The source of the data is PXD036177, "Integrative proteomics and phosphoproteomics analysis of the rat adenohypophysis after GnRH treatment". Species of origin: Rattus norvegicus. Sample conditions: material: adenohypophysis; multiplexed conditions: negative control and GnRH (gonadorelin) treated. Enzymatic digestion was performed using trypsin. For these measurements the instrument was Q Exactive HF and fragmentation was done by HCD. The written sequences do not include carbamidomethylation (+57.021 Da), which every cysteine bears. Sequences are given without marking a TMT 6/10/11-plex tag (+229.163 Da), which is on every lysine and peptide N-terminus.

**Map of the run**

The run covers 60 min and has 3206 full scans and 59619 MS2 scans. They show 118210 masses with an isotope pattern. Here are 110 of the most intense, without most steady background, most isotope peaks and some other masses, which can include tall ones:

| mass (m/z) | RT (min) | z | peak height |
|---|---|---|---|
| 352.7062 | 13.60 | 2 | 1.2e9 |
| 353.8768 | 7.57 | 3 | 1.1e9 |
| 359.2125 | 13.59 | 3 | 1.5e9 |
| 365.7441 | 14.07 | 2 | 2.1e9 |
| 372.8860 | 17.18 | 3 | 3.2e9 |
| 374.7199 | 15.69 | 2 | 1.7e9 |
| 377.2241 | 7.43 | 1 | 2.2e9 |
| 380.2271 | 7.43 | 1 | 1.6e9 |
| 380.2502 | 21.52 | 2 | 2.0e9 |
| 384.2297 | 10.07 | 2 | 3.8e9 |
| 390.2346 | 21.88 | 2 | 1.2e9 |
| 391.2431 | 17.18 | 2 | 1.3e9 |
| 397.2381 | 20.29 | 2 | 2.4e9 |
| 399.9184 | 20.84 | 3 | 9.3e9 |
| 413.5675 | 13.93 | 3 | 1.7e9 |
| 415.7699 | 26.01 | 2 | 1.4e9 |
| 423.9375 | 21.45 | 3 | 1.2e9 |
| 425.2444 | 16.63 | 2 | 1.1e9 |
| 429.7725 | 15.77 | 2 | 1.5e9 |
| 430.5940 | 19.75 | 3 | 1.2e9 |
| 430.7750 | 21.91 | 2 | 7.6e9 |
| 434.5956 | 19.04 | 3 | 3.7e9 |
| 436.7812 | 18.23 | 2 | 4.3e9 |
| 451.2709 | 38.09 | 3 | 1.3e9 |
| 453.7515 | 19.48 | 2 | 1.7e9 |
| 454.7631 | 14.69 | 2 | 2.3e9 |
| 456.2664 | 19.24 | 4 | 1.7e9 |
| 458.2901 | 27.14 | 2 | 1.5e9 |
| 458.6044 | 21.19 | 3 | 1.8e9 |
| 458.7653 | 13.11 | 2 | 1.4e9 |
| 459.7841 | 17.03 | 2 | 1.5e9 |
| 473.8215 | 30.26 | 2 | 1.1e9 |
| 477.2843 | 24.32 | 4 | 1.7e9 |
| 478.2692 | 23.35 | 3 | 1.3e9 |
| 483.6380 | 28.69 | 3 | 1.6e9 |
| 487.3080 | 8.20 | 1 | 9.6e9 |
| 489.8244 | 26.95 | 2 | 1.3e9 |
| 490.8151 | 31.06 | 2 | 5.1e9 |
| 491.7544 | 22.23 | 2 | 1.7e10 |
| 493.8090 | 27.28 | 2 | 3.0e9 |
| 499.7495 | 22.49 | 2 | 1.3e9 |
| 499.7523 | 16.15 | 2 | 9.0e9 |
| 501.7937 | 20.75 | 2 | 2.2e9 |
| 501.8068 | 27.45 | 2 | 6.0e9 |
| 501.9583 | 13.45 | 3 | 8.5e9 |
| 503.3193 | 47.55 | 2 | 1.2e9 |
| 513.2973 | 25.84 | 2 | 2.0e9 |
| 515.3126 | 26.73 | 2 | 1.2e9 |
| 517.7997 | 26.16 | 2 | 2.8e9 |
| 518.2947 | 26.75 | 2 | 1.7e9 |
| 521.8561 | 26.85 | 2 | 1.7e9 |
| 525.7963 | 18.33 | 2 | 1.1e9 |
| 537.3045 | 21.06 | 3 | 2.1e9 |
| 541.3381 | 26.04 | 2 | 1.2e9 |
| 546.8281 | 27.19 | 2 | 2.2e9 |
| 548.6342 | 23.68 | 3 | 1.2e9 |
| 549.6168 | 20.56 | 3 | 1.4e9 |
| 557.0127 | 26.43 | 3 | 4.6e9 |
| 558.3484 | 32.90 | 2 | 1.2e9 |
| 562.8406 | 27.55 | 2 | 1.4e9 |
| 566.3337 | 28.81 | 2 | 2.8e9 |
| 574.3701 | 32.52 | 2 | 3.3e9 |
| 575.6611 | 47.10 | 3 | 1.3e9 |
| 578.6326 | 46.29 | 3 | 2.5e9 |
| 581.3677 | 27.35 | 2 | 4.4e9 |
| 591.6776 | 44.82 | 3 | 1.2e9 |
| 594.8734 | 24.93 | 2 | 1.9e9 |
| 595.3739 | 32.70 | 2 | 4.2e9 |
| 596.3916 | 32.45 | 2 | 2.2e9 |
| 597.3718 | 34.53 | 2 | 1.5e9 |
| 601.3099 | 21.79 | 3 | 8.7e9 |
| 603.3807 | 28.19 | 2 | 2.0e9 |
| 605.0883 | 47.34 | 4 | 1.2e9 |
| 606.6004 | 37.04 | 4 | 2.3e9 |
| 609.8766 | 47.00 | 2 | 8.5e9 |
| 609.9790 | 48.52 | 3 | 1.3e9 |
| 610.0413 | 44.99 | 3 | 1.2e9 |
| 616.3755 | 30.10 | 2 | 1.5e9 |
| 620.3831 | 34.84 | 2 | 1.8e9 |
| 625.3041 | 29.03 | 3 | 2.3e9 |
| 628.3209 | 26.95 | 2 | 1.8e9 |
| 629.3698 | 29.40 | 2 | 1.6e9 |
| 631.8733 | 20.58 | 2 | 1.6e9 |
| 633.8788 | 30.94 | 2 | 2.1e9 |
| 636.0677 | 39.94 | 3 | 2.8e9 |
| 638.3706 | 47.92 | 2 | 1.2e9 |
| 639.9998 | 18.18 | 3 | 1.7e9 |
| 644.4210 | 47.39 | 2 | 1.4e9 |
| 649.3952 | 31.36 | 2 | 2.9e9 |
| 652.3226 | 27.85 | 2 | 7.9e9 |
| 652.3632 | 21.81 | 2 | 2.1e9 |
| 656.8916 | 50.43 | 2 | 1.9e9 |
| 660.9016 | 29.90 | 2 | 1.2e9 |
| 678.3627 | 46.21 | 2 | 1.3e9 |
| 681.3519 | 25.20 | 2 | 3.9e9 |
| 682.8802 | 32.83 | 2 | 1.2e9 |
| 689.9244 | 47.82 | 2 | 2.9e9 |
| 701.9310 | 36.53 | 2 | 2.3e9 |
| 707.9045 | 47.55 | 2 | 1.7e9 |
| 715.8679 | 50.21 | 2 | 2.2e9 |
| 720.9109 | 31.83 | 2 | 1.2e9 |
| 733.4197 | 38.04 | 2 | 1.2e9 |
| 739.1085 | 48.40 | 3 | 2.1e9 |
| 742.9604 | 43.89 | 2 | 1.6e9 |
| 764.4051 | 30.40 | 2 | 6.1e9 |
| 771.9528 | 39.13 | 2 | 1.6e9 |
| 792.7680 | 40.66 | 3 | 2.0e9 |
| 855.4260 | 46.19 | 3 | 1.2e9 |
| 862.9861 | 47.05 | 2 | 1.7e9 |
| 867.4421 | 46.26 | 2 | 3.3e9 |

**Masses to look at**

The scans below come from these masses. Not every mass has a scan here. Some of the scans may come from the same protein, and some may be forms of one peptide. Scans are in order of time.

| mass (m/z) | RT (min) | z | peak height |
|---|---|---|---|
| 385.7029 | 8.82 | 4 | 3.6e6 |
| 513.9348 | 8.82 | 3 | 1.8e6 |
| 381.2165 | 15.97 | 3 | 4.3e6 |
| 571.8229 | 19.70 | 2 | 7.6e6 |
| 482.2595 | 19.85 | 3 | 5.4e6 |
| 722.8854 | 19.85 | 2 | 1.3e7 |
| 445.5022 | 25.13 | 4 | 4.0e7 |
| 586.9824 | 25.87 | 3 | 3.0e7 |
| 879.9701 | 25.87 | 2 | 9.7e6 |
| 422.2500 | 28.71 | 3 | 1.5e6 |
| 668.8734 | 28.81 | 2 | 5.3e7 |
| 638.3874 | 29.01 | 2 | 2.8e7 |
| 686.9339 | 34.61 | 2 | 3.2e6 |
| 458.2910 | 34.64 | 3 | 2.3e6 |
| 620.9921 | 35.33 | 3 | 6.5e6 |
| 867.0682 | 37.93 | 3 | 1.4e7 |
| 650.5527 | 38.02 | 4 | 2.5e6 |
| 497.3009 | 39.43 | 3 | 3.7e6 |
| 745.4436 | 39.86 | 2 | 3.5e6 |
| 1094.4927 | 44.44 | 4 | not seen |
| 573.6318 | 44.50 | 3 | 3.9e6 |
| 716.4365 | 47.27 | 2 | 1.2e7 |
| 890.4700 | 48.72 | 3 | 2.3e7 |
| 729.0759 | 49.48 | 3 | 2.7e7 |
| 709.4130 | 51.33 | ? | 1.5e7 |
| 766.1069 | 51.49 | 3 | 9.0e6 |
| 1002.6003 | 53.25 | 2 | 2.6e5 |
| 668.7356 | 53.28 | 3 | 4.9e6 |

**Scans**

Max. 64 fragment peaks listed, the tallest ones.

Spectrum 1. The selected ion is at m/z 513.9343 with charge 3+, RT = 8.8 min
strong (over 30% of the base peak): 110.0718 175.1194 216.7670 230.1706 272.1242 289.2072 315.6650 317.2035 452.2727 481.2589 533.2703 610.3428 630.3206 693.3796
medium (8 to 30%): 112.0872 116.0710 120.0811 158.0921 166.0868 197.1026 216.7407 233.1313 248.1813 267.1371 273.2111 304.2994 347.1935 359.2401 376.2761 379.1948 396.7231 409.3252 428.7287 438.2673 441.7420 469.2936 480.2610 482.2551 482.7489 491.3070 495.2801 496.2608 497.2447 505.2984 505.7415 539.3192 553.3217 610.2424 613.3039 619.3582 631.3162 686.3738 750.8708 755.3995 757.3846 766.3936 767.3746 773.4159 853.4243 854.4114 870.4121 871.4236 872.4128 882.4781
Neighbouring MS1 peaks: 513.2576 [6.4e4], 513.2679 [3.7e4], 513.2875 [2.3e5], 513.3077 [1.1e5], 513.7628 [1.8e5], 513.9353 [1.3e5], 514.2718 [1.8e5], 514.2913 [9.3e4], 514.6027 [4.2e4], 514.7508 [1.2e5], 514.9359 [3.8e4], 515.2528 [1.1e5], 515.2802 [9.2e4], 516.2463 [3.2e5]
Peak annotations: 175.1194 = y1+ +R | 533.2703 = y5+ | 267.1371 = y5++ | 630.3206 = y6+ +P | 315.6650 = y6++ | 767.3746 = y7+ +H | 854.4114 = y8+ +S | 438.2673 = b2+ +AH | 539.3192 = b3+ +T | 686.3738 = b4+ +F | 773.4159 = b5+ +S | 158.0921 = y1-NH3+ | 166.0868 = y3-H2O++ | 613.3039 = y6-NH3+ | 755.3995 = b5-H2O+ | 273.2111 = a1+ | 272.1242 = internal PSS | 110.0718 = imm. H | 112.0872 = imm. R-NH3 | 120.0811 = imm. F | 230.1706 = intact tag
Candidate peptides: {"AHTFSHPPSSSR": "99%"}
Protein: TBC1 domain family member 4 (Tbc1d4, D3ZGN0)

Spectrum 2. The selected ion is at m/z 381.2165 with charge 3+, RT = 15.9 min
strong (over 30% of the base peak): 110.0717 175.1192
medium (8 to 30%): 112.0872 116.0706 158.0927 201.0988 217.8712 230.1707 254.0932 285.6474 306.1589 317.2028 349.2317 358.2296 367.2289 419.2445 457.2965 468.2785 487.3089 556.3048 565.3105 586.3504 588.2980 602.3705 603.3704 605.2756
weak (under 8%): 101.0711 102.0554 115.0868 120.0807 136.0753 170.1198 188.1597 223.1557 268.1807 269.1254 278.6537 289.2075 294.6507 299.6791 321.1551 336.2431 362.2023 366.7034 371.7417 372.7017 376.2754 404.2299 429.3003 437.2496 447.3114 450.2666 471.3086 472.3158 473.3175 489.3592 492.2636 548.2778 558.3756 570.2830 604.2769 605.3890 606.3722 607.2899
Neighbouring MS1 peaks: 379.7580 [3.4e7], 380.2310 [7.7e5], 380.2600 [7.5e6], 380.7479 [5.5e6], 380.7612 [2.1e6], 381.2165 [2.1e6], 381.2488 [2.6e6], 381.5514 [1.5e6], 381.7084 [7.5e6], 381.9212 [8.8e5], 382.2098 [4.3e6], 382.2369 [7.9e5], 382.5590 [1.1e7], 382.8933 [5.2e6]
Peak annotations: 175.1192 = y1+ +R | 306.1589 = y2+ +M | 419.2445 = y3+ +I | 556.3048 = y4+ +H | 278.6537 = y4++ | 358.2296 = b1+ +Q | 457.2965 = b2+ +V | 586.3504 = b3+ +E | 362.2023 = b4++ +H | 158.0927 = y1-NH3+ | 429.3003 = a2+ | 101.0711 = imm. Q | 102.0554 = imm. E | 110.0717 = imm. H | 112.0872 = imm. R-NH3 | 230.1707 = intact tag
Candidate peptides: {"QVEHIMR": "95%"}
Protein: Thymidylate synthase (Tyms, P45352)

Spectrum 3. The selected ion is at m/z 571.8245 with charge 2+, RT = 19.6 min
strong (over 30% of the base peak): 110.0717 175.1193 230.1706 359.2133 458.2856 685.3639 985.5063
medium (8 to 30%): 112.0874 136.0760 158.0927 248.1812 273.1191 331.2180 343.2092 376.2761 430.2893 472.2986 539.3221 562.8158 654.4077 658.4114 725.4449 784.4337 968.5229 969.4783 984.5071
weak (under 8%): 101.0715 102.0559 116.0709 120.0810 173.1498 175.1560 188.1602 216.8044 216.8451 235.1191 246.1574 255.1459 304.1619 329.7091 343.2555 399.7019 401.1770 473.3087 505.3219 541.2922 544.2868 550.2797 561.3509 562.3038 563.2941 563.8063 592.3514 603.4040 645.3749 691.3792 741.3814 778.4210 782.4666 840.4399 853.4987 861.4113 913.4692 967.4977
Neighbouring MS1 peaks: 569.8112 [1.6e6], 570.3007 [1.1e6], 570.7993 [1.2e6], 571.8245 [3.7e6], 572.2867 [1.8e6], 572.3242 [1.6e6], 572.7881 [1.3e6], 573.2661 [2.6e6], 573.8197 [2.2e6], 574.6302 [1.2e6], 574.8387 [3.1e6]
Peak annotations: 175.1193 = y1+ +R | 685.3639 = y7+ | 784.4337 = y8+ +V | 359.2133 = b1+ +E | 458.2856 = b2+ +V | 654.4077 = b4+ +PV | 725.4449 = b5+ +A | 782.4666 = b6+ +G | 853.4987 = b7+ +A | 968.5229 = b8+ +D | 158.0927 = y1-NH3+ | 273.1191 = y2-NH3+ | 401.1770 = y4-NH3+ | 331.2180 = a1+ | 430.2893 = a2+ | 562.8158 = prec-H2O++ | 102.0559 = imm. E | 112.0874 = imm. R-NH3 | 230.1706 = intact tag
Candidate peptides: {"EVPVAGADR": "99%"}
Protein: BAI1-associated protein 3 (Baiap3, A0ABK0LCH6)

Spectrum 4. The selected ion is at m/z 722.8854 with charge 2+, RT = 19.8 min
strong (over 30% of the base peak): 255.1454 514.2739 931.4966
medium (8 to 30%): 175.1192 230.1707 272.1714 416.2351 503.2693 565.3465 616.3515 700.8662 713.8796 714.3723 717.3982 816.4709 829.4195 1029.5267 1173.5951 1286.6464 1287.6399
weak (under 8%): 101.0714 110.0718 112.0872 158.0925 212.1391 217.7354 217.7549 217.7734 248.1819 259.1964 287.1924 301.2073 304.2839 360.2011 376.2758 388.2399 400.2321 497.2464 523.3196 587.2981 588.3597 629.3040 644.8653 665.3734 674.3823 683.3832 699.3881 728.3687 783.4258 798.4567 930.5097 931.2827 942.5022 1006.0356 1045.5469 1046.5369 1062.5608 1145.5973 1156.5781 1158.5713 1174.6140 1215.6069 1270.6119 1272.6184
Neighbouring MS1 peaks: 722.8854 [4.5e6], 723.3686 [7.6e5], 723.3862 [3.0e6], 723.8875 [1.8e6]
Peak annotations: 175.1192 = y1+ +R | 272.1714 = y2+ +P | 400.2321 = y3+ +Q | 514.2739 = y4+ +N | 629.3040 = y5+ +D | 728.3687 = y6+ +V | 829.4195 = y7+ +T | 942.5022 = y8+ +L | 1029.5267 = y9+ +S | 1158.5713 = y10+ +E | 287.1924 = b1+ +G | 416.2351 = b2+ +E | 503.2693 = b3+ +S | 616.3515 = b4+ +L | 717.3982 = b5+ +T | 816.4709 = b6+ +V | 931.4966 = b7+ +D | 1045.5469 = b8+ +N | 1173.5951 = b9+ +Q | 158.0925 = y1-NH3+ | 255.1454 = y2-NH3+ | 497.2464 = y4-NH3+ | 699.3881 = b5-H2O+ | 798.4567 = b6-H2O+ | 1156.5781 = b9-NH3+ | 259.1964 = a1+ | 388.2399 = a2+ | 588.3597 = a4+ | 1145.5973 = a9+ | 713.8796 = prec-H2O++ | 714.3723 = prec-NH3++ | 101.0714 = imm. Q | 112.0872 = imm. R-NH3 | 230.1707 = intact tag
Candidate peptides: {"GESLTVDNQPR": "99%"}
Protein: Exocyst complex component 4 (Exoc4, Q62824)

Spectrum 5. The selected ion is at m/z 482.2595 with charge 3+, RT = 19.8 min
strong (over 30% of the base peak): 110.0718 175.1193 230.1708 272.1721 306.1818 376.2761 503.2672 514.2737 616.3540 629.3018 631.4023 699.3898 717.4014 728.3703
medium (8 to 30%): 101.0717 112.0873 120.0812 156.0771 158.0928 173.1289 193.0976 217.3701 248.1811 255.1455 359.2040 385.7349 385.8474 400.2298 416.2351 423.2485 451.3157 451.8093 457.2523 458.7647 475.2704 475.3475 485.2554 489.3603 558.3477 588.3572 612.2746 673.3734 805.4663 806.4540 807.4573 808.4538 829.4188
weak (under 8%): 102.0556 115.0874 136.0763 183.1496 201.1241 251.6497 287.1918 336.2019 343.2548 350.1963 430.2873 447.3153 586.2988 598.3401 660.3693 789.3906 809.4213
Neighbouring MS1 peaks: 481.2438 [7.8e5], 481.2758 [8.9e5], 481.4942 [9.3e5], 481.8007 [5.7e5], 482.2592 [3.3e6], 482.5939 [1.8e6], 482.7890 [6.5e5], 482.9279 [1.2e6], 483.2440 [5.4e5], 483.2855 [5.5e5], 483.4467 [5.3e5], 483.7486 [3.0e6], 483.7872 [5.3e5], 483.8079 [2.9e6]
Same neutral mass as scan 4, at another charge and at about the same time. The peaks in common include that scan's b5+, y1+, y2+, y3+, y4+, y5+, y6+ and y7+.
Peak annotations: 175.1193 = y1+ +R | 272.1721 = y2+ +P | 400.2298 = y3+ +Q | 514.2737 = y4+ +N | 629.3018 = y5+ +D | 728.3703 = y6+ +V | 829.4188 = y7+ +T | 287.1918 = b1+ +G | 416.2351 = b2+ +E | 503.2672 = b3+ +S | 616.3540 = b4+ +L | 717.4014 = b5+ +T | 158.0928 = y1-NH3+ | 255.1455 = y2-NH3+ | 612.2746 = y5-NH3+ | 485.2554 = b3-H2O+ | 598.3401 = b4-H2O+ | 699.3898 = b5-H2O+ | 475.2704 = a3+ | 588.3572 = a4+ | 173.1289 = internal SL-CO | 201.1241 = internal SL | 101.0717 = imm. Q | 102.0556 = imm. E | 112.0873 = imm. R-NH3 | 230.1708 = intact tag
Candidate peptides: {"GESLTVDNQPR": "99%"}
Protein: Exocyst complex component 4 (Exoc4, Q62824)

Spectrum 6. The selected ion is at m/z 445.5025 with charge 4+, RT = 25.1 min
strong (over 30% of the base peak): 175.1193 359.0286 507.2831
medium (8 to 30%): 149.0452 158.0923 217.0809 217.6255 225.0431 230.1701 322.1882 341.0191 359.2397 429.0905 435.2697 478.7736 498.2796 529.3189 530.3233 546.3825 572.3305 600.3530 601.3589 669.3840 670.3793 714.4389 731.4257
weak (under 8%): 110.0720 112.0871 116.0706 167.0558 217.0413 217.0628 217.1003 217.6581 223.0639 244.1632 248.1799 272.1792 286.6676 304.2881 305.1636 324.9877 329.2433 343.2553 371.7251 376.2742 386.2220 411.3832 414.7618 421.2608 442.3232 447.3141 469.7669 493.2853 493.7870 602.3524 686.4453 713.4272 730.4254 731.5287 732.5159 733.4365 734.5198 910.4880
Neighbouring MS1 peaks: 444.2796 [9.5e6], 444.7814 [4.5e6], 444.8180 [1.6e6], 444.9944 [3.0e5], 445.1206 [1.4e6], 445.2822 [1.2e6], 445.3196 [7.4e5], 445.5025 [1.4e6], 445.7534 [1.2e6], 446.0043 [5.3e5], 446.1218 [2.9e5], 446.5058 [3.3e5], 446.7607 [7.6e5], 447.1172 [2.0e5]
Peak annotations: 175.1193 = y1+ +R | 322.1882 = y2+ +F | 435.2697 = y3+ +L | 572.3305 = y4+ +H | 286.6676 = y4++ | 669.3840 = y5+ +P | 910.4880 = y8+ +SGP | 478.7736 = b7++ | 507.2831 = b8++ +G | 158.0923 = y1-NH3+ | 305.1636 = y2-NH3+ | 469.7669 = b7-H2O++ | 110.0720 = imm. H | 112.0871 = imm. R-NH3 | 230.1701 = intact tag
Candidate peptides: {"REPSAVSGPPHLFR": "99%"}
Protein: BAI1-associated protein 3 (Baiap3, A0ABK0LCH6)

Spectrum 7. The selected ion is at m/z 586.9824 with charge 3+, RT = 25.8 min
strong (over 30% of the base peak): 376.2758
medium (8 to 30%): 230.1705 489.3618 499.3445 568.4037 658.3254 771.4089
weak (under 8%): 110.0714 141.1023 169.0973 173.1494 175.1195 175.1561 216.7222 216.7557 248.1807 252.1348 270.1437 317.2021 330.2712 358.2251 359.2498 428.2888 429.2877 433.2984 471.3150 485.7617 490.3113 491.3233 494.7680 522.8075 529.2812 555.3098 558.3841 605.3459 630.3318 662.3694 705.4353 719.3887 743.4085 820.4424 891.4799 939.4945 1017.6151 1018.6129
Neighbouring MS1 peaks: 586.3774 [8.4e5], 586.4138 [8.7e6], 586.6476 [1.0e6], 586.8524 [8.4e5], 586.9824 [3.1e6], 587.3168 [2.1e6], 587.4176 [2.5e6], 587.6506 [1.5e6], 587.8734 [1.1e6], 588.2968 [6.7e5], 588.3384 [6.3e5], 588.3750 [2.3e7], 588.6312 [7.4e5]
Peak annotations: 376.2758 = y1+ +K | 433.2984 = y2+ +G | 605.3459 = y4+ +DG | 662.3694 = y5+ +G | 719.3887 = y6+ +G | 820.4424 = y7+ +T | 891.4799 = y8+ +A | 494.7680 = y9++ +P | 317.2021 = b1+ +S | 529.2812 = b3+ +PD | 658.3254 = b4+ +E | 771.4089 = b5+ +L | 939.4945 = b7+ +PA | 359.2498 = y1-NH3+ | 485.7617 = y9-H2O++ | 630.3318 = a4+ | 141.1023 = internal PA-CO | 169.0973 = internal PA | 252.1348 = internal PAT-H2O | 270.1437 = internal PAT | 230.1705 = intact tag
Candidate peptides: {"SPDELPATGGDGGK": "99%"}
Protein: Protein diaphanous homolog 1 (Diaph1, F1M775)

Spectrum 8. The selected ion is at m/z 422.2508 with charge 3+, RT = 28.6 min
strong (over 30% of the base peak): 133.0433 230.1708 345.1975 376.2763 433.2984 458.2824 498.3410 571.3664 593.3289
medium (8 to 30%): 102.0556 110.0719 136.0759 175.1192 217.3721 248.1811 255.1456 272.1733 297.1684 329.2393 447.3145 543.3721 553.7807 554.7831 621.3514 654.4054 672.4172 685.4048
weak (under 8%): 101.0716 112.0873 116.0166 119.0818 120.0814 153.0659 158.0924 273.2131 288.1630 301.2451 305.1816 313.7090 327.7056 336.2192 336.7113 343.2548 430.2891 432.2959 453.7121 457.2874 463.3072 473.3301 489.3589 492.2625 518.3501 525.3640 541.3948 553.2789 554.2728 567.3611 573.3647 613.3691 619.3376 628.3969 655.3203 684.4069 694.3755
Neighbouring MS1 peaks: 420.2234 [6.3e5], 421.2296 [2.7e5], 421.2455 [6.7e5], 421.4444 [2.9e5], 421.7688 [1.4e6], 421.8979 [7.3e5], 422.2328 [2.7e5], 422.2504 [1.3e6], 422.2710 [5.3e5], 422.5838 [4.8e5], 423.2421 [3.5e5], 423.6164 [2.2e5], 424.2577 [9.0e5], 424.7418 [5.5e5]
Peak annotations: 376.2763 = y1+ +K | 433.2984 = y2+ +G | 593.3289 = y3+ +C | 297.1684 = y3++ | 694.3755 = y4+ +T | 329.2393 = b1+ +V | 458.2824 = b2+ +E | 571.3664 = b3+ +L | 672.4172 = b4+ +T | 654.4054 = b4-H2O+ | 301.2451 = a1+ | 430.2891 = a2+ | 543.3721 = a3+ | 102.0556 = imm. E | 133.0433 = imm. C(cam) | 230.1708 = intact tag
Candidate peptides: {"VELTCGK": "99%"}
Protein: BAI1-associated protein 3 (Baiap3, A0ABK0LCH6)

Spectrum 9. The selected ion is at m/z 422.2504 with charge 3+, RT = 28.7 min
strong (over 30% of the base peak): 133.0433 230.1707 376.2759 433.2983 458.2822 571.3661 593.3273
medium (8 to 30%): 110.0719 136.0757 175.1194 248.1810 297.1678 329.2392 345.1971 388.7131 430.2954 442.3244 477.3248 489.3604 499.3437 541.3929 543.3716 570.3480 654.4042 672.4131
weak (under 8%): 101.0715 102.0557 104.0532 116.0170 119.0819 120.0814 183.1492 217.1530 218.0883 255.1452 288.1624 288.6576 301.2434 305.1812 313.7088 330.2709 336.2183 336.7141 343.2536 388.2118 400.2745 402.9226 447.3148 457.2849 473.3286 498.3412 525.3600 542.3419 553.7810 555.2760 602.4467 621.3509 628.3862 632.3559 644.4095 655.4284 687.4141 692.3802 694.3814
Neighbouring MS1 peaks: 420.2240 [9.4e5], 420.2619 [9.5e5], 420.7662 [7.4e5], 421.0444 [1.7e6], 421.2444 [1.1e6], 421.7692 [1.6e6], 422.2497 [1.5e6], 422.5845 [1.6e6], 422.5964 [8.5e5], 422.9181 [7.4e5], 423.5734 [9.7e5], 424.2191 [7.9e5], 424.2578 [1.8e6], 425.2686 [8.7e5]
Same precursor as scan 8 and at about the same time. Recurring here: scan 8's b2+, b3+, b4+, y1+, y2+, y3+, y3++ and y4+.
Peak annotations: 376.2759 = y1+ +K | 433.2983 = y2+ +G | 217.1530 = y2++ | 593.3273 = y3+ +C | 297.1678 = y3++ | 694.3814 = y4+ +T | 329.2392 = b1+ +V | 458.2822 = b2+ +E | 571.3661 = b3+ +L | 672.4131 = b4+ +T | 288.6576 = y3-NH3++ | 654.4042 = b4-H2O+ | 301.2434 = a1+ | 543.3716 = a3+ | 102.0557 = imm. E | 133.0433 = imm. C(cam) | 230.1707 = intact tag
Candidate peptides: {"VELTCGK": "99%"}
Protein: BAI1-associated protein 3 (Baiap3, A0ABK0LCH6)

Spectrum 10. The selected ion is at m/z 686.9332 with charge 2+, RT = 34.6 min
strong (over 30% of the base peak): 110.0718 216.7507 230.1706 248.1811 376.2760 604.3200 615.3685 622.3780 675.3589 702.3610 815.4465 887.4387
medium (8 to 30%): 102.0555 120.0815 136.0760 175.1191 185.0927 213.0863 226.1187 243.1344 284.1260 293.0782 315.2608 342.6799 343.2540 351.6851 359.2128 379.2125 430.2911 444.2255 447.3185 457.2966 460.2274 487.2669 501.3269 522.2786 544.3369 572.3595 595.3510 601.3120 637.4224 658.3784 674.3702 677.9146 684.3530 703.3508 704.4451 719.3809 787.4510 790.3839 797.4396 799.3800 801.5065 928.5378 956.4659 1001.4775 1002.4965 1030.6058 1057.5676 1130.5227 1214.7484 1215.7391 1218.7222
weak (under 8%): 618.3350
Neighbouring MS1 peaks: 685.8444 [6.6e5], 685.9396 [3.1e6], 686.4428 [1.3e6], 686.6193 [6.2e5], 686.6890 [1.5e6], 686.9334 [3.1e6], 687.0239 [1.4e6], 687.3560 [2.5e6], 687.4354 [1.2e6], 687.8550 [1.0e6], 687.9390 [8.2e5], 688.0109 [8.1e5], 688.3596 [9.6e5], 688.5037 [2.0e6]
Peak annotations: 376.2760 = y1+ +K | 704.4451 = y4+ +SLQ | 801.5065 = y5+ +P | 1030.6058 = y8+ +SAA | 343.2540 = b1+ +L | 430.2911 = b2+ +S | 501.3269 = b3+ +A | 572.3595 = b4+ +A | 315.2608 = a1+ | 677.9146 = prec-H2O++ | 230.1706 = intact tag
Candidate peptides: {"LSAAPSLQK": "90%"}
Protein: non-specific serine/threonine protein kinase (Mast4, A0ABK0M1X8)
Probable co-eluting peptide: QENTIIENPDAPQGFR, charge 3, m/z 686.69; its peaks: 175.1191 = y1+ | 601.3120 = b3+ | 604.3200 = y5+ | 675.3589 = y6+ | 702.3610 = b4+ | 790.3839 = y7+ | 815.4465 = b5+ | 887.4387 = y8+ | 1001.4775 = y9+ | 1057.5676 = b7+ | 1130.5227 = y10+

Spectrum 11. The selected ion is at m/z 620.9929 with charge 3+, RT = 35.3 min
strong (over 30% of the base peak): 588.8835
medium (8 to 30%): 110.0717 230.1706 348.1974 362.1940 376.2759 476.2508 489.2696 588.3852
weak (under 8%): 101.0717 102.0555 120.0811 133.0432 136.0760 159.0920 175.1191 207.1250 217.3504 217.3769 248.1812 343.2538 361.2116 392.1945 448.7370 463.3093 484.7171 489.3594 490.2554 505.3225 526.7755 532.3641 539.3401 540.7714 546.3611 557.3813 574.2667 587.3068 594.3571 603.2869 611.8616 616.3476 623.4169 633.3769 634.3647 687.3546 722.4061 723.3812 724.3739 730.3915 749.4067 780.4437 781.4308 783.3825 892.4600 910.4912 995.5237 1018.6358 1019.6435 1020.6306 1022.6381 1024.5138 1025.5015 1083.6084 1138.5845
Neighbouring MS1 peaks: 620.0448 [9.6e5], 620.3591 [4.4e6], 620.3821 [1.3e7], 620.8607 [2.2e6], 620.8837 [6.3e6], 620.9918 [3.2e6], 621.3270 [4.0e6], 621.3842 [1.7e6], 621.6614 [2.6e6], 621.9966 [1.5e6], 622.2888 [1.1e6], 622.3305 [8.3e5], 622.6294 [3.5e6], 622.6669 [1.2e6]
Peak annotations: 376.2759 = y1+ +K | 505.3225 = y2+ +E | 634.3647 = y3+ +Q(deam) | 781.4308 = y4+ +F | 1025.5015 = y6+ +DE | 1138.5845 = y7+ +L | 361.2116 = b1+ +M | 489.2696 = b2+ +Q | 723.3812 = b4+ +PH | 362.1940 = b4++ | 476.2508 = b6++ +LD | 540.7714 = b7++ +E | 616.3476 = y3-H2O+ | 892.4600 = y5-H2O+ | 101.0717 = imm. Q | 102.0555 = imm. E | 110.0717 = imm. H | 120.0811 = imm. F | 230.1706 = intact tag
Candidate peptides: {"MQPHLDEFQ(deam)EK": "98%"}
Protein: Apolipoprotein A-I (Apoa1, P04639)

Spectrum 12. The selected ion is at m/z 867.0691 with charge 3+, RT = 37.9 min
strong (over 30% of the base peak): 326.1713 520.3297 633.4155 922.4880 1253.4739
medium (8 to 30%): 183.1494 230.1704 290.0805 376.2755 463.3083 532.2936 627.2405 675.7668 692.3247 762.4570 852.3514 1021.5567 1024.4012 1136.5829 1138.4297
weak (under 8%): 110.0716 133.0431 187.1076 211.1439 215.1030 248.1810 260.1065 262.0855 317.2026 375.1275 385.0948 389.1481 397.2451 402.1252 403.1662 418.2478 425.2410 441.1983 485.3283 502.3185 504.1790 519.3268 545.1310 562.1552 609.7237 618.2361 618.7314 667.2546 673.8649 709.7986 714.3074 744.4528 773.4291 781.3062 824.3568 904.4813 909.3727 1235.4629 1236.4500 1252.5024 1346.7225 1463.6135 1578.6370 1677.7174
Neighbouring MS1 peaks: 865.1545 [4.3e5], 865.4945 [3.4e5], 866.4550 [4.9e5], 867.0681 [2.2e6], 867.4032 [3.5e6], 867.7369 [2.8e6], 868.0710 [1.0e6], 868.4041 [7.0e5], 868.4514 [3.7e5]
Peak annotations: 376.2755 = y1+ +K | 463.3083 = y2+ +S | 520.3297 = y3+ +G | 633.4155 = y4+ +I | 762.4570 = y5+ +E | 922.4880 = y6+ +C | 1021.5567 = y7+ +V | 1136.5829 = y8+ +D | 1346.7225 = y10+ +PI | 673.8649 = y10++ | 317.2026 = b1+ +S | 418.2478 = b2+ +T | 532.2936 = b3+ +N | 692.3247 = b4+ +C | 852.3514 = b5+ +C | 909.3727 = b6+ +G | 1024.4012 = b7+ +D | 1253.4739 = b9+ +ND | 1463.6135 = b11+ +PI | 1578.6370 = b12+ +D | 1677.7174 = b13+ +V | 502.3185 = y3-H2O+ | 744.4528 = y5-H2O+ | 904.4813 = y6-H2O+ | 1235.4629 = b9-H2O+ | 1236.4500 = b9-NH3+ | 824.3568 = a5+ | 183.1494 = internal PI-CO | 187.1076 = internal DV-CO | 211.1439 = internal PI | 215.1030 = internal DV | 260.1065 = internal VC | 262.0855 = internal CE-CO | 290.0805 = internal CE | 326.1713 = internal DPI | 389.1481 = internal VCE | 402.1252 = internal GDND | 403.1662 = internal CEI | 425.2410 = internal PIDV | 441.1983 = internal DPID | 504.1790 = internal DVCE | 133.0431 = imm. C(cam) | 230.1704 = intact tag
Candidate peptides: {"STNCCGDNDPIDVCEIGSK": "99%"}
Protein: inorganic diphosphatase (Ppa2, D4A830)

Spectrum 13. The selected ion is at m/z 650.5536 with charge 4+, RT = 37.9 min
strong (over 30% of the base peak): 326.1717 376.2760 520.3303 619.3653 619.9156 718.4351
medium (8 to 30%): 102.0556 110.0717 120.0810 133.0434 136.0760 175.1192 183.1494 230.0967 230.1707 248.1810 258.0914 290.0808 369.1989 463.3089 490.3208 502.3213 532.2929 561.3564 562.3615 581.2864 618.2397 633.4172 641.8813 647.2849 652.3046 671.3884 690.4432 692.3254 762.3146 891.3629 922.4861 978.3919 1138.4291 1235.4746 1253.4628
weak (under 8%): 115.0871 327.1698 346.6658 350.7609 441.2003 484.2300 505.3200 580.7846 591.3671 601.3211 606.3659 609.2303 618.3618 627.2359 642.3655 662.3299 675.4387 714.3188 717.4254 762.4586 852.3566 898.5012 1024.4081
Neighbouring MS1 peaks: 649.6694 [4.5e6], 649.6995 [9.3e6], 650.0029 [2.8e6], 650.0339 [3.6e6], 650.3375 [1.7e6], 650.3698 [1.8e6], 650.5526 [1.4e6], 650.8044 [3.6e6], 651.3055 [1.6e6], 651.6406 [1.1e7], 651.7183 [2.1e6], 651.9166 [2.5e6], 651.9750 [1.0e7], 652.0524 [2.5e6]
Same neutral mass as scan 12, at another charge and at about the same time. Shared peaks include scan 12's b7+, b9+, y1+, y2+, y3+, y4+, y5+ and y6+.
Peak annotations: 376.2760 = y1+ +K | 463.3089 = y2+ +S | 520.3303 = y3+ +G | 633.4172 = y4+ +I | 762.4586 = y5+ +E | 922.4861 = y6+ +C | 532.2929 = b3+ +STN | 692.3254 = b4+ +C | 852.3566 = b5+ +C | 1024.4081 = b7+ +GD | 1253.4628 = b9+ +ND | 502.3213 = y3-H2O+ | 891.3629 = b6-H2O+ | 1235.4746 = b9-H2O+ | 326.1717 = internal DPI | 441.2003 = internal DPID | 714.3188 = internal PIDVCE | 102.0556 = imm. E | 133.0434 = imm. C(cam) | 230.1707 = intact tag
Candidate peptides: {"STNCCGDNDPIDVCEIGSK": "99%"}
Protein: inorganic diphosphatase (Ppa2, D4A830)

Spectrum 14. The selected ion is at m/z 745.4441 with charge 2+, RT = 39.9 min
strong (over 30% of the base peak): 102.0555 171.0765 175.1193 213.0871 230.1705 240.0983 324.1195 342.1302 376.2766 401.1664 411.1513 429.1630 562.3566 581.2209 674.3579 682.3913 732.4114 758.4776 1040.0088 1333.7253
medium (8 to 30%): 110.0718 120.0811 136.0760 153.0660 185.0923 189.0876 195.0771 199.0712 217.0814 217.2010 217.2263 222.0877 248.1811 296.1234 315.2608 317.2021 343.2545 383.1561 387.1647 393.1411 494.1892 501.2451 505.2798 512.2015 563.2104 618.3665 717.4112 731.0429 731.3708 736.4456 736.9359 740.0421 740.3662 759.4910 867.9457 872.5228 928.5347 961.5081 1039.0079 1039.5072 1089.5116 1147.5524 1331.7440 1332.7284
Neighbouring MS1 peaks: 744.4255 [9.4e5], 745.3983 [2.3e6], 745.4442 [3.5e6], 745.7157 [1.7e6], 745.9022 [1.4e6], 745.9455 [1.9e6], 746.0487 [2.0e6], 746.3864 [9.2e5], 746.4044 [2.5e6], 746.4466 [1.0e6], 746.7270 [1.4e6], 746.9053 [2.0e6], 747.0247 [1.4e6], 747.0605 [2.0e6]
Peak annotations: 376.2766 = y1+ +K | 562.3566 = y2+ +W | 758.4776 = y4+ +PV | 872.5228 = y5+ +N | 317.2021 = b1+ +S | 505.2798 = b3+ +ST | 618.3665 = b4+ +L | 732.4114 = b5+ +N | 928.5347 = b7+ +PV | 736.4456 = prec-H2O++ | 736.9359 = prec-NH3++ | 230.1705 = intact tag
Candidate peptides: {"SSTLNPVWK": "99%"}
Protein: BAI1-associated protein 3 (Baiap3, A0ABK0LCH6)

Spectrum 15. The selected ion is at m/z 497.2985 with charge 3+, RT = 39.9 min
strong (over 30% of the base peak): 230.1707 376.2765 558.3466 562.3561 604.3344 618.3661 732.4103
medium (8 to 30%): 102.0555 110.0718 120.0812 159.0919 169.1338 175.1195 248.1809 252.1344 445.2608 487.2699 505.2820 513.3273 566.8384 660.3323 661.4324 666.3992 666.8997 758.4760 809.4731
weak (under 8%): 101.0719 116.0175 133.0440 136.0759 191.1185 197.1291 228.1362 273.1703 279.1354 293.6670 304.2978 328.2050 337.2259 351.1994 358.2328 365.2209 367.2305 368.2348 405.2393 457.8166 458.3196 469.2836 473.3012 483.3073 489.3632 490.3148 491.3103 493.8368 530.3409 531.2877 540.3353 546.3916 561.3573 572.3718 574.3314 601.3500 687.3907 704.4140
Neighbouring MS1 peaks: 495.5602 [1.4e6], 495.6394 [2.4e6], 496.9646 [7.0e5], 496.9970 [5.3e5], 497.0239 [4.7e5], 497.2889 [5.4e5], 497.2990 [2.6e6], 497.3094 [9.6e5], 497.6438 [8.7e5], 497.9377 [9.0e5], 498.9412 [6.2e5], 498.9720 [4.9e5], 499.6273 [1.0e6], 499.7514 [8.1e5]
The same neutral mass as scan 14, at another charge and at about the same time. Recurring here: scan 14's b3+, b4+, b5+, y1+, y2+ and y4+.
Peak annotations: 376.2765 = y1+ +K | 562.3561 = y2+ +W | 661.4324 = y3+ +V | 758.4760 = y4+ +P | 505.2820 = b3+ +SST | 618.3661 = b4+ +L | 732.4103 = b5+ +N | 273.1703 = y2-NH3++ | 487.2699 = b3-H2O+ | 704.4140 = a5+ | 159.0919 = imm. W | 230.1707 = intact tag
Candidate peptides: {"SSTLNPVWK": "99%"}
Protein: BAI1-associated protein 3 (Baiap3, A0ABK0LCH6)

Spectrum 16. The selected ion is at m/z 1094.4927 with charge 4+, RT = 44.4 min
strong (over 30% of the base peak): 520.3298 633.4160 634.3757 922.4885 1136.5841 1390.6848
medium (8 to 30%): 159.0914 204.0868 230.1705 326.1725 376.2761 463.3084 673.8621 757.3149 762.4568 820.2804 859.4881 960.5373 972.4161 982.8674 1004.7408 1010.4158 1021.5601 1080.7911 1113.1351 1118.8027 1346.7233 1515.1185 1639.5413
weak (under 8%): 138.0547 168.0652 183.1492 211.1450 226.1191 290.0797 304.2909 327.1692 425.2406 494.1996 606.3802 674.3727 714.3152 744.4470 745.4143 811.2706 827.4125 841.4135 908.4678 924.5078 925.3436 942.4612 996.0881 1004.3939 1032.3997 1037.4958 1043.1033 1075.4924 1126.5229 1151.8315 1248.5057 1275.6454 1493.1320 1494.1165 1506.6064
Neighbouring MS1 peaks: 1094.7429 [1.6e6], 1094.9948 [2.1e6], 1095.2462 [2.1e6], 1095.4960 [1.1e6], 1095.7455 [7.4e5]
Peak annotations: 376.2761 = y1+ +K | 463.3084 = y2+ +S | 520.3298 = y3+ +G | 633.4160 = y4+ +I | 762.4568 = y5+ +E | 922.4885 = y6+ +C | 1021.5601 = y7+ +V | 1136.5841 = y8+ +D | 1346.7233 = y10+ +PI | 673.8621 = y10++ | 1493.1320 = y25++ | 634.3757 = b4+ | 859.4881 = b6+ +PQ | 960.5373 = b7+ +T | 1390.6848 = b10+ +WED | 841.4135 = b13++ +PGH | 1075.4924 = b17++ | 1515.1185 = b25++ | 1010.4158 = b25+++ | 1118.8027 = b28+++ +PID | 1151.8315 = b29+++ +V | 744.4470 = y5-H2O+ | 1506.6064 = b25-NH3++ | 606.3802 = a4+ | 183.1492 = internal IP-CO | 211.1450 = internal IP | 226.1191 = internal PQ | 290.0797 = internal CE | 326.1725 = internal DPI | 327.1692 = internal PQT | 425.2406 = internal PIDV | 494.1996 = internal PGHSD | 714.3152 = internal PIDVCE | 757.3149 = internal PQTWED | 159.0914 = imm. W | 230.1705 = intact tag
Candidate peptides: {"YGAIPQTWEDPGHSDEHTGCCGDNDPIDVCEIGSK": "90%"}
Protein: inorganic diphosphatase (Ppa1, Q499R7)

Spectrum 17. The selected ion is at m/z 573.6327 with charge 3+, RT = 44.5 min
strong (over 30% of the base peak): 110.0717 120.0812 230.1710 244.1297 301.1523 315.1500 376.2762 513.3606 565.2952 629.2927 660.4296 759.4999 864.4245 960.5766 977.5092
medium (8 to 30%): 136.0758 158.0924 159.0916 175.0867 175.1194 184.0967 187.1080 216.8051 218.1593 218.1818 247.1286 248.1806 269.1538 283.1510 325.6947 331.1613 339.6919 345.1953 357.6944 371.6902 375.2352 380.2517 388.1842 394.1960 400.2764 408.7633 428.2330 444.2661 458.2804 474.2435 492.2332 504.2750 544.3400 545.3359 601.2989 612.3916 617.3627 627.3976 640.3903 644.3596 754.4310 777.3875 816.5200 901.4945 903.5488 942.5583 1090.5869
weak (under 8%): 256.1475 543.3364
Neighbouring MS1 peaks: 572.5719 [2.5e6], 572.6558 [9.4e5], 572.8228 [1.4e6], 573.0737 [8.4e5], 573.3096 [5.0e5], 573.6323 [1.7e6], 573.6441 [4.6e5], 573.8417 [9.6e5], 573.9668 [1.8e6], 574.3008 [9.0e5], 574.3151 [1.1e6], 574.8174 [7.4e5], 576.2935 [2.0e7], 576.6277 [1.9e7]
Peak annotations: 175.1194 = y1+ +R | 375.2352 = y3+ +SL | 504.2750 = y4+ +E | 617.3627 = y5+ +L | 777.3875 = y6+ +C | 864.4245 = y7+ +S | 977.5092 = y8+ +L | 1090.5869 = y9+ +L | 345.1953 = b1+ +D | 492.2332 = b2+ +M(ox) | 629.2927 = b3+ +H | 315.1500 = b3++ | 371.6902 = b4++ +L | 428.2330 = b5++ +L | 158.0924 = y1-NH3+ | 244.1297 = y4-NH3++ | 565.2952 = b3-CH4SO+ | 601.2989 = a3+ | 110.0717 = imm. H | 230.1710 = intact tag
Candidate peptides: {"DM(ox)HLLSCLESLR": "99%"}
Protein: Protein diaphanous homolog 1 (Diaph1, F1M775)

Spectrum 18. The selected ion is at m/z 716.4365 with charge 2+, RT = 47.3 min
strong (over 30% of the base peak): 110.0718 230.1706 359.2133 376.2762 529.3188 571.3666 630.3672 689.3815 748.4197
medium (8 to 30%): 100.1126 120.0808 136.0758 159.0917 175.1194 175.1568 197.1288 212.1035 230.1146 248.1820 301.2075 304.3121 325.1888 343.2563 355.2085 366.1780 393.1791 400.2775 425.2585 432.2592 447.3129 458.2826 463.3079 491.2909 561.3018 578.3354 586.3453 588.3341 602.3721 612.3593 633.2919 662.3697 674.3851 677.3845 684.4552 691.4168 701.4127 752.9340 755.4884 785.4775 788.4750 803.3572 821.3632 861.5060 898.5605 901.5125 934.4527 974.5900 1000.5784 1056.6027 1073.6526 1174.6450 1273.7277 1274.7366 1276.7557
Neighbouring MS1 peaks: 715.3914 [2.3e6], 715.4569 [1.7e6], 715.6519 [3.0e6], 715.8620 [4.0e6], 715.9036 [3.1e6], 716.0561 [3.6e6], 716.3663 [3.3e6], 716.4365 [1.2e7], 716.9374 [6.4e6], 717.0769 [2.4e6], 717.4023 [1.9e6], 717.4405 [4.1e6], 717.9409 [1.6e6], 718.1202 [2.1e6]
Peak annotations: 376.2762 = y1+ +K | 677.3845 = y3+ +WD | 748.4197 = y4+ +A | 861.5060 = y5+ +I | 974.5900 = y6+ +L | 1073.6526 = y7+ +V | 359.2133 = b1+ +E | 458.2826 = b2+ +V | 571.3666 = b3+ +L | 684.4552 = b4+ +I | 755.4884 = b5+ +A | 1056.6027 = b7+ +WD | 159.0917 = imm. W | 230.1706 = intact tag
Candidate peptides: {"EVLIAWDK": "99%"}
Protein: TBC1 domain family member 4 (Tbc1d4, D3ZGN0)

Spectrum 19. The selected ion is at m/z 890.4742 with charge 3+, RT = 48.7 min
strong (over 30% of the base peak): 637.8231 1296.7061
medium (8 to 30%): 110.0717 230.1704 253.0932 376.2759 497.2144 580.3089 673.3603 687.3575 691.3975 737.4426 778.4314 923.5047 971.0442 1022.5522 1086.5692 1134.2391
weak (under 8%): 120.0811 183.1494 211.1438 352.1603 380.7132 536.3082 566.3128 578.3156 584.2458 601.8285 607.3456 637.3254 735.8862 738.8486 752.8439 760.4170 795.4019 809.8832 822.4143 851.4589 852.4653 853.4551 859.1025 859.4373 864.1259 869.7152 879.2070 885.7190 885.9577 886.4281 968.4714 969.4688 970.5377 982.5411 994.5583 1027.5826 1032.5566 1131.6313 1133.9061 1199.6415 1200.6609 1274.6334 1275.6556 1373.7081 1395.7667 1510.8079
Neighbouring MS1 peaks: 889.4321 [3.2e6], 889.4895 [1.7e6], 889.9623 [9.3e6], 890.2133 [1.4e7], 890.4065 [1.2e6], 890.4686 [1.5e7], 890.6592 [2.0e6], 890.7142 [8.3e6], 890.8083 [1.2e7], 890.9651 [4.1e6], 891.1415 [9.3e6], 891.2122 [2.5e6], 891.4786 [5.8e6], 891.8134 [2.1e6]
Peak annotations: 737.4426 = y4+ | 852.4653 = y5+ +D | 923.5047 = y6+ +A | 1086.5692 = y7+ +Y | 1199.6415 = y8+ +I | 1296.7061 = y9+ +P | 1395.7667 = y10+ +V | 1510.8079 = y11+ +D | 578.3156 = b3+ +GQY | 691.3975 = b4+ +I | 778.4314 = b5+ +S | 1022.5522 = b7+ +PF | 580.3089 = b8++ +H | 1274.6334 = b9+ +D | 637.8231 = b9++ | 1373.7081 = b10+ +V | 687.3575 = b10++ | 735.8862 = b11++ +P | 760.4170 = b5-H2O+ | 994.5583 = a7+ | 183.1494 = internal PI-CO | 211.1438 = internal PI | 253.0932 = internal HD | 352.1603 = internal HDV | 497.2144 = internal PFHD | 110.0717 = imm. H | 120.0811 = imm. F | 230.1704 = intact tag
Candidate peptides: {"GQYISPFHDVPIYADKDVF": "99%"}
Protein: inorganic diphosphatase (Ppa1, Q499R7)

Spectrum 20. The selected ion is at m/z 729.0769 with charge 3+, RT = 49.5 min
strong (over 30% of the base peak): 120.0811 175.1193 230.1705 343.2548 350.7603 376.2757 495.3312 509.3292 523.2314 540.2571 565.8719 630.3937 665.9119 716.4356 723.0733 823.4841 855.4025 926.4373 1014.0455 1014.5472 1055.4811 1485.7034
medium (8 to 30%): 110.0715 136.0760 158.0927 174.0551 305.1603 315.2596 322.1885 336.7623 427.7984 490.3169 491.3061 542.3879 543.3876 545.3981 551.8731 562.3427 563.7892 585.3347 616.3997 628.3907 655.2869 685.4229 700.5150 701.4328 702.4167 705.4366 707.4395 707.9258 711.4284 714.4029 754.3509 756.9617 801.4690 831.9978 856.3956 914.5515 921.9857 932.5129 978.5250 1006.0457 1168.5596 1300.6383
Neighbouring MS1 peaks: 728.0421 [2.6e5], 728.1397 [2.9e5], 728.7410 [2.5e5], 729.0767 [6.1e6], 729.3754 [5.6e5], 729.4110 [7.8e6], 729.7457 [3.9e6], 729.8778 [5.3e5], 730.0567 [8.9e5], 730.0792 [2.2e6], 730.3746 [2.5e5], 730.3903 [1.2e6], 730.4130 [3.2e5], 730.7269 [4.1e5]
Peak annotations: 175.1193 = y1+ +R | 322.1885 = y2+ +F | 540.2571 = y3+ +W(diox) | 655.2869 = y4+ +D | 754.3509 = y5+ +V | 855.4025 = y6+ +T | 926.4373 = y7+ +A | 1055.4811 = y8+ +E | 1168.5596 = y9+ +L | 1485.7034 = y12+ +PGY | 921.9857 = y13++ +K | 343.2548 = b1+ +L | 700.5150 = b2+ +K | 350.7603 = b2++ | 427.7984 = b4++ +PG | 509.3292 = b5++ +Y | 565.8719 = b6++ +L | 630.3937 = b7++ +E | 665.9119 = b8++ +A | 716.4356 = b9++ +T | 823.4841 = b11++ +VD | 932.5129 = b12++ +W(diox) | 1006.0457 = b13++ +F | 158.0927 = y1-NH3+ | 305.1603 = y2-NH3+ | 523.2314 = y3-NH3+ | 707.9258 = b9-NH3++ | 756.9617 = b10-H2O++ | 315.2596 = a1+ | 723.0733 = prec-H2O+++ | 120.0811 = imm. F | 136.0760 = imm. Y | 230.1705 = intact tag
Candidate peptides: {"LKPGYLEATVDW(diox)FR": "90%"}
Protein: inorganic diphosphatase (Ppa1, Q499R7)

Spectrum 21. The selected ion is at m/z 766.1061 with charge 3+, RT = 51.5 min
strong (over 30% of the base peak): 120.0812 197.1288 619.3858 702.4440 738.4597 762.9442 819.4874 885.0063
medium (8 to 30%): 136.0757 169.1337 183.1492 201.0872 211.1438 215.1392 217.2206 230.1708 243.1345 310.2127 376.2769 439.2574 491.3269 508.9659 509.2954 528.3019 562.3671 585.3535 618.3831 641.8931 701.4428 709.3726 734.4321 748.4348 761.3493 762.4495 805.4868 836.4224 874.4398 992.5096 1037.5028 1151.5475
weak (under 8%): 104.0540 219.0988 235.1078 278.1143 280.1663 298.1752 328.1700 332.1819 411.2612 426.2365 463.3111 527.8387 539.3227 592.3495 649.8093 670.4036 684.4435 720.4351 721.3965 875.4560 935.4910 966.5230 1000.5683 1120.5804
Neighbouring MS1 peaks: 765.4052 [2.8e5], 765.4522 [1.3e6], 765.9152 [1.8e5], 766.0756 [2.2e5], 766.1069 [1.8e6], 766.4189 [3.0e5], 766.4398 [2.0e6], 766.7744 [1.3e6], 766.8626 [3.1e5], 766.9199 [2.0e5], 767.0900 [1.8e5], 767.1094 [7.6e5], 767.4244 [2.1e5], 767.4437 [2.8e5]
Peak annotations: 219.0988 = y2+ +EA | 332.1819 = y3+ +L | 528.3019 = y5+ +PV | 527.8387 = b6++ | 585.3535 = b7++ +D | 641.8931 = b8++ +L | 670.4036 = b9++ +G | 734.4321 = b10++ +Q | 762.9442 = b11++ +G | 819.4874 = b12++ +L | 885.0063 = b13++ +M | 201.0872 = y2-H2O+ | 310.2127 = internal PVL | 328.1700 = internal MPV | 439.2574 = internal PVLE | 104.0540 = imm. M | 230.1708 = intact tag
Candidate peptides: {"AKPALDDLGQGLMPVLEA": "99%"}
Protein: Apolipoprotein A-I (Apoa1, P04639)

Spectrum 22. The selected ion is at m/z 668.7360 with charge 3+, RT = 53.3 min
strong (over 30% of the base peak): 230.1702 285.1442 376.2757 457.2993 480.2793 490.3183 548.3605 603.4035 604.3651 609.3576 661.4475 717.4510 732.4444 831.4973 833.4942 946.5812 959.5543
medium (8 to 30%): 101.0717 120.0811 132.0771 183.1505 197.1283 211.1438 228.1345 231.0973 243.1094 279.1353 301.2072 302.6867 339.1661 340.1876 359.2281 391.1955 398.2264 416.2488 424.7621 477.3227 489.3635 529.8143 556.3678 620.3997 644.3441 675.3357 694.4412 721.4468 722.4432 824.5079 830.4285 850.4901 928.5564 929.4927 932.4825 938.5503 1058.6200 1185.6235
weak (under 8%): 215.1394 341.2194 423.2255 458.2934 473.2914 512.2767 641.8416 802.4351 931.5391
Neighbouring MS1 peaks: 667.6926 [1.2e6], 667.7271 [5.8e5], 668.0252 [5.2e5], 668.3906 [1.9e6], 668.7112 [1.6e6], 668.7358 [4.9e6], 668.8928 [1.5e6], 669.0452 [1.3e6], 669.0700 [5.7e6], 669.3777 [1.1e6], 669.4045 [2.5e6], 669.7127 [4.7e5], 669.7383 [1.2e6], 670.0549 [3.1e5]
Peak annotations: 376.2757 = y1+ +K | 490.3183 = y2+ +N | 603.4035 = y3+ +I | 732.4444 = y4+ +E | 833.4942 = y5+ +T | 946.5812 = y6+ +L | 457.2993 = b2+ +NI | 604.3651 = b3+ +F | 717.4510 = b4+ +L | 831.4973 = b5+ +N | 959.5543 = b6+ +Q | 1058.6200 = b7+ +V | 473.2914 = y2-NH3+ | 928.5564 = y6-H2O+ | 197.1283 = internal LT-H2O | 215.1394 = internal LT | 228.1345 = internal LN | 231.0973 = internal TE | 243.1094 = internal NQ | 341.2194 = internal QVL | 101.0717 = imm. Q | 120.0811 = imm. F | 230.1702 = intact tag
Candidate peptides: {"NIFLNQVLTEINK": "99%"}
Protein: Exocyst complex component 4 (Exoc4, Q62824)

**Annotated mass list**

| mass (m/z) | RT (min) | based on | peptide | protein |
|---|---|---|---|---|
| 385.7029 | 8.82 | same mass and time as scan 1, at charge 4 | AHTFSHPPSSSR | Tbc1d4 |
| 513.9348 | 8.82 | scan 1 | AHTFSHPPSSSR | Tbc1d4 |
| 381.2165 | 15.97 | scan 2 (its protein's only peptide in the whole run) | QVEHIMR | Tyms (rests on one peptide) |
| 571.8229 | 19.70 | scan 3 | EVPVAGADR | Baiap3 |
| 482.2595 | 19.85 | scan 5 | GESLTVDNQPR | Exoc4 |
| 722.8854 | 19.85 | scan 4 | GESLTVDNQPR | Exoc4 |
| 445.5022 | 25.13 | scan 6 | REPSAVSGPPHLFR | Baiap3 |
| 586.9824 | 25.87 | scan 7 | SPDELPATGGDGGK | Diaph1 |
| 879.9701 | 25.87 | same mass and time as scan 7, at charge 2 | SPDELPATGGDGGK | Diaph1 |
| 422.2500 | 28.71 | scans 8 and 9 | VELTCGK | Baiap3 |
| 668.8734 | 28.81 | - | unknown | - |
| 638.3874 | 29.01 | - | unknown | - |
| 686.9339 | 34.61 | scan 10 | LSAAPSLQK | Mast4 |
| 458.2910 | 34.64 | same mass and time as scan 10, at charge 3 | LSAAPSLQK | Mast4 |
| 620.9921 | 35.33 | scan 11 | MQPHLDEFQ(deam)EK | Apoa1 |
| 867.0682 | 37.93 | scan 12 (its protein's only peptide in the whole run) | STNCCGDNDPIDVCEIGSK | Ppa2 (rests on one peptide) |
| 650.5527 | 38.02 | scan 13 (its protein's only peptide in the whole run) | STNCCGDNDPIDVCEIGSK | Ppa2 (rests on one peptide) |
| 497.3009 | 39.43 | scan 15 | SSTLNPVWK | Baiap3 |
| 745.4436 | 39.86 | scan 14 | SSTLNPVWK | Baiap3 |
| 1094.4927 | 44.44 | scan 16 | YGAIPQTWEDPGHSDEHTGCCGDNDPIDVCEIGSK | Ppa1 |
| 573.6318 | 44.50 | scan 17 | DM(ox)HLLSCLESLR | Diaph1 |
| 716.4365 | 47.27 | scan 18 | EVLIAWDK | Tbc1d4 |
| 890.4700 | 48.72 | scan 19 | GQYISPFHDVPIYADKDVF | Ppa1 |
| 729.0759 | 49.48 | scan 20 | LKPGYLEATVDW(diox)FR | Ppa1 |
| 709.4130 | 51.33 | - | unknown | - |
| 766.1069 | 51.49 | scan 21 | AKPALDDLGQGLMPVLEA | Apoa1 |
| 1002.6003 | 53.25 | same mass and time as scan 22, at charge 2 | NIFLNQVLTEINK | Exoc4 |
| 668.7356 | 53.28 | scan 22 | NIFLNQVLTEINK | Exoc4 |

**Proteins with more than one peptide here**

- Scans 1 and 18: 2 peptides of TBC1 domain family member 4 (Tbc1d4, D3ZGN0). These scans cover residues 649-660 and 898-905 of its 1308 residues.
- Scans 3, 6, 8, 9, 14 and 15: 4 peptides of BAI1-associated protein 3 (Baiap3, A0ABK0LCH6). These scans cover residues 229-237, 318-326, 1152-1165 and 1237-1243 of its 1405 residues.
- Scans 4, 5 and 22: 2 peptides of Exocyst complex component 4 (Exoc4, Q62824). These scans cover residues 327-337 and 535-547 of its 975 residues.
- Scans 7 and 17: 2 peptides of Protein diaphanous homolog 1 (Diaph1, F1M775). These scans cover residues 22-35 and 158-169 of its 1265 residues.
- Scans 11 and 21: 2 peptides of Apolipoprotein A-I (Apoa1, P04639). These scans cover residues 120-130 and 224-241 of its 259 residues.
- Scans 16, 19 and 20: 3 peptides of inorganic diphosphatase (Ppa1, Q499R7). These scans cover residues 68-86, 136-170 and 220-233 of its 331 residues.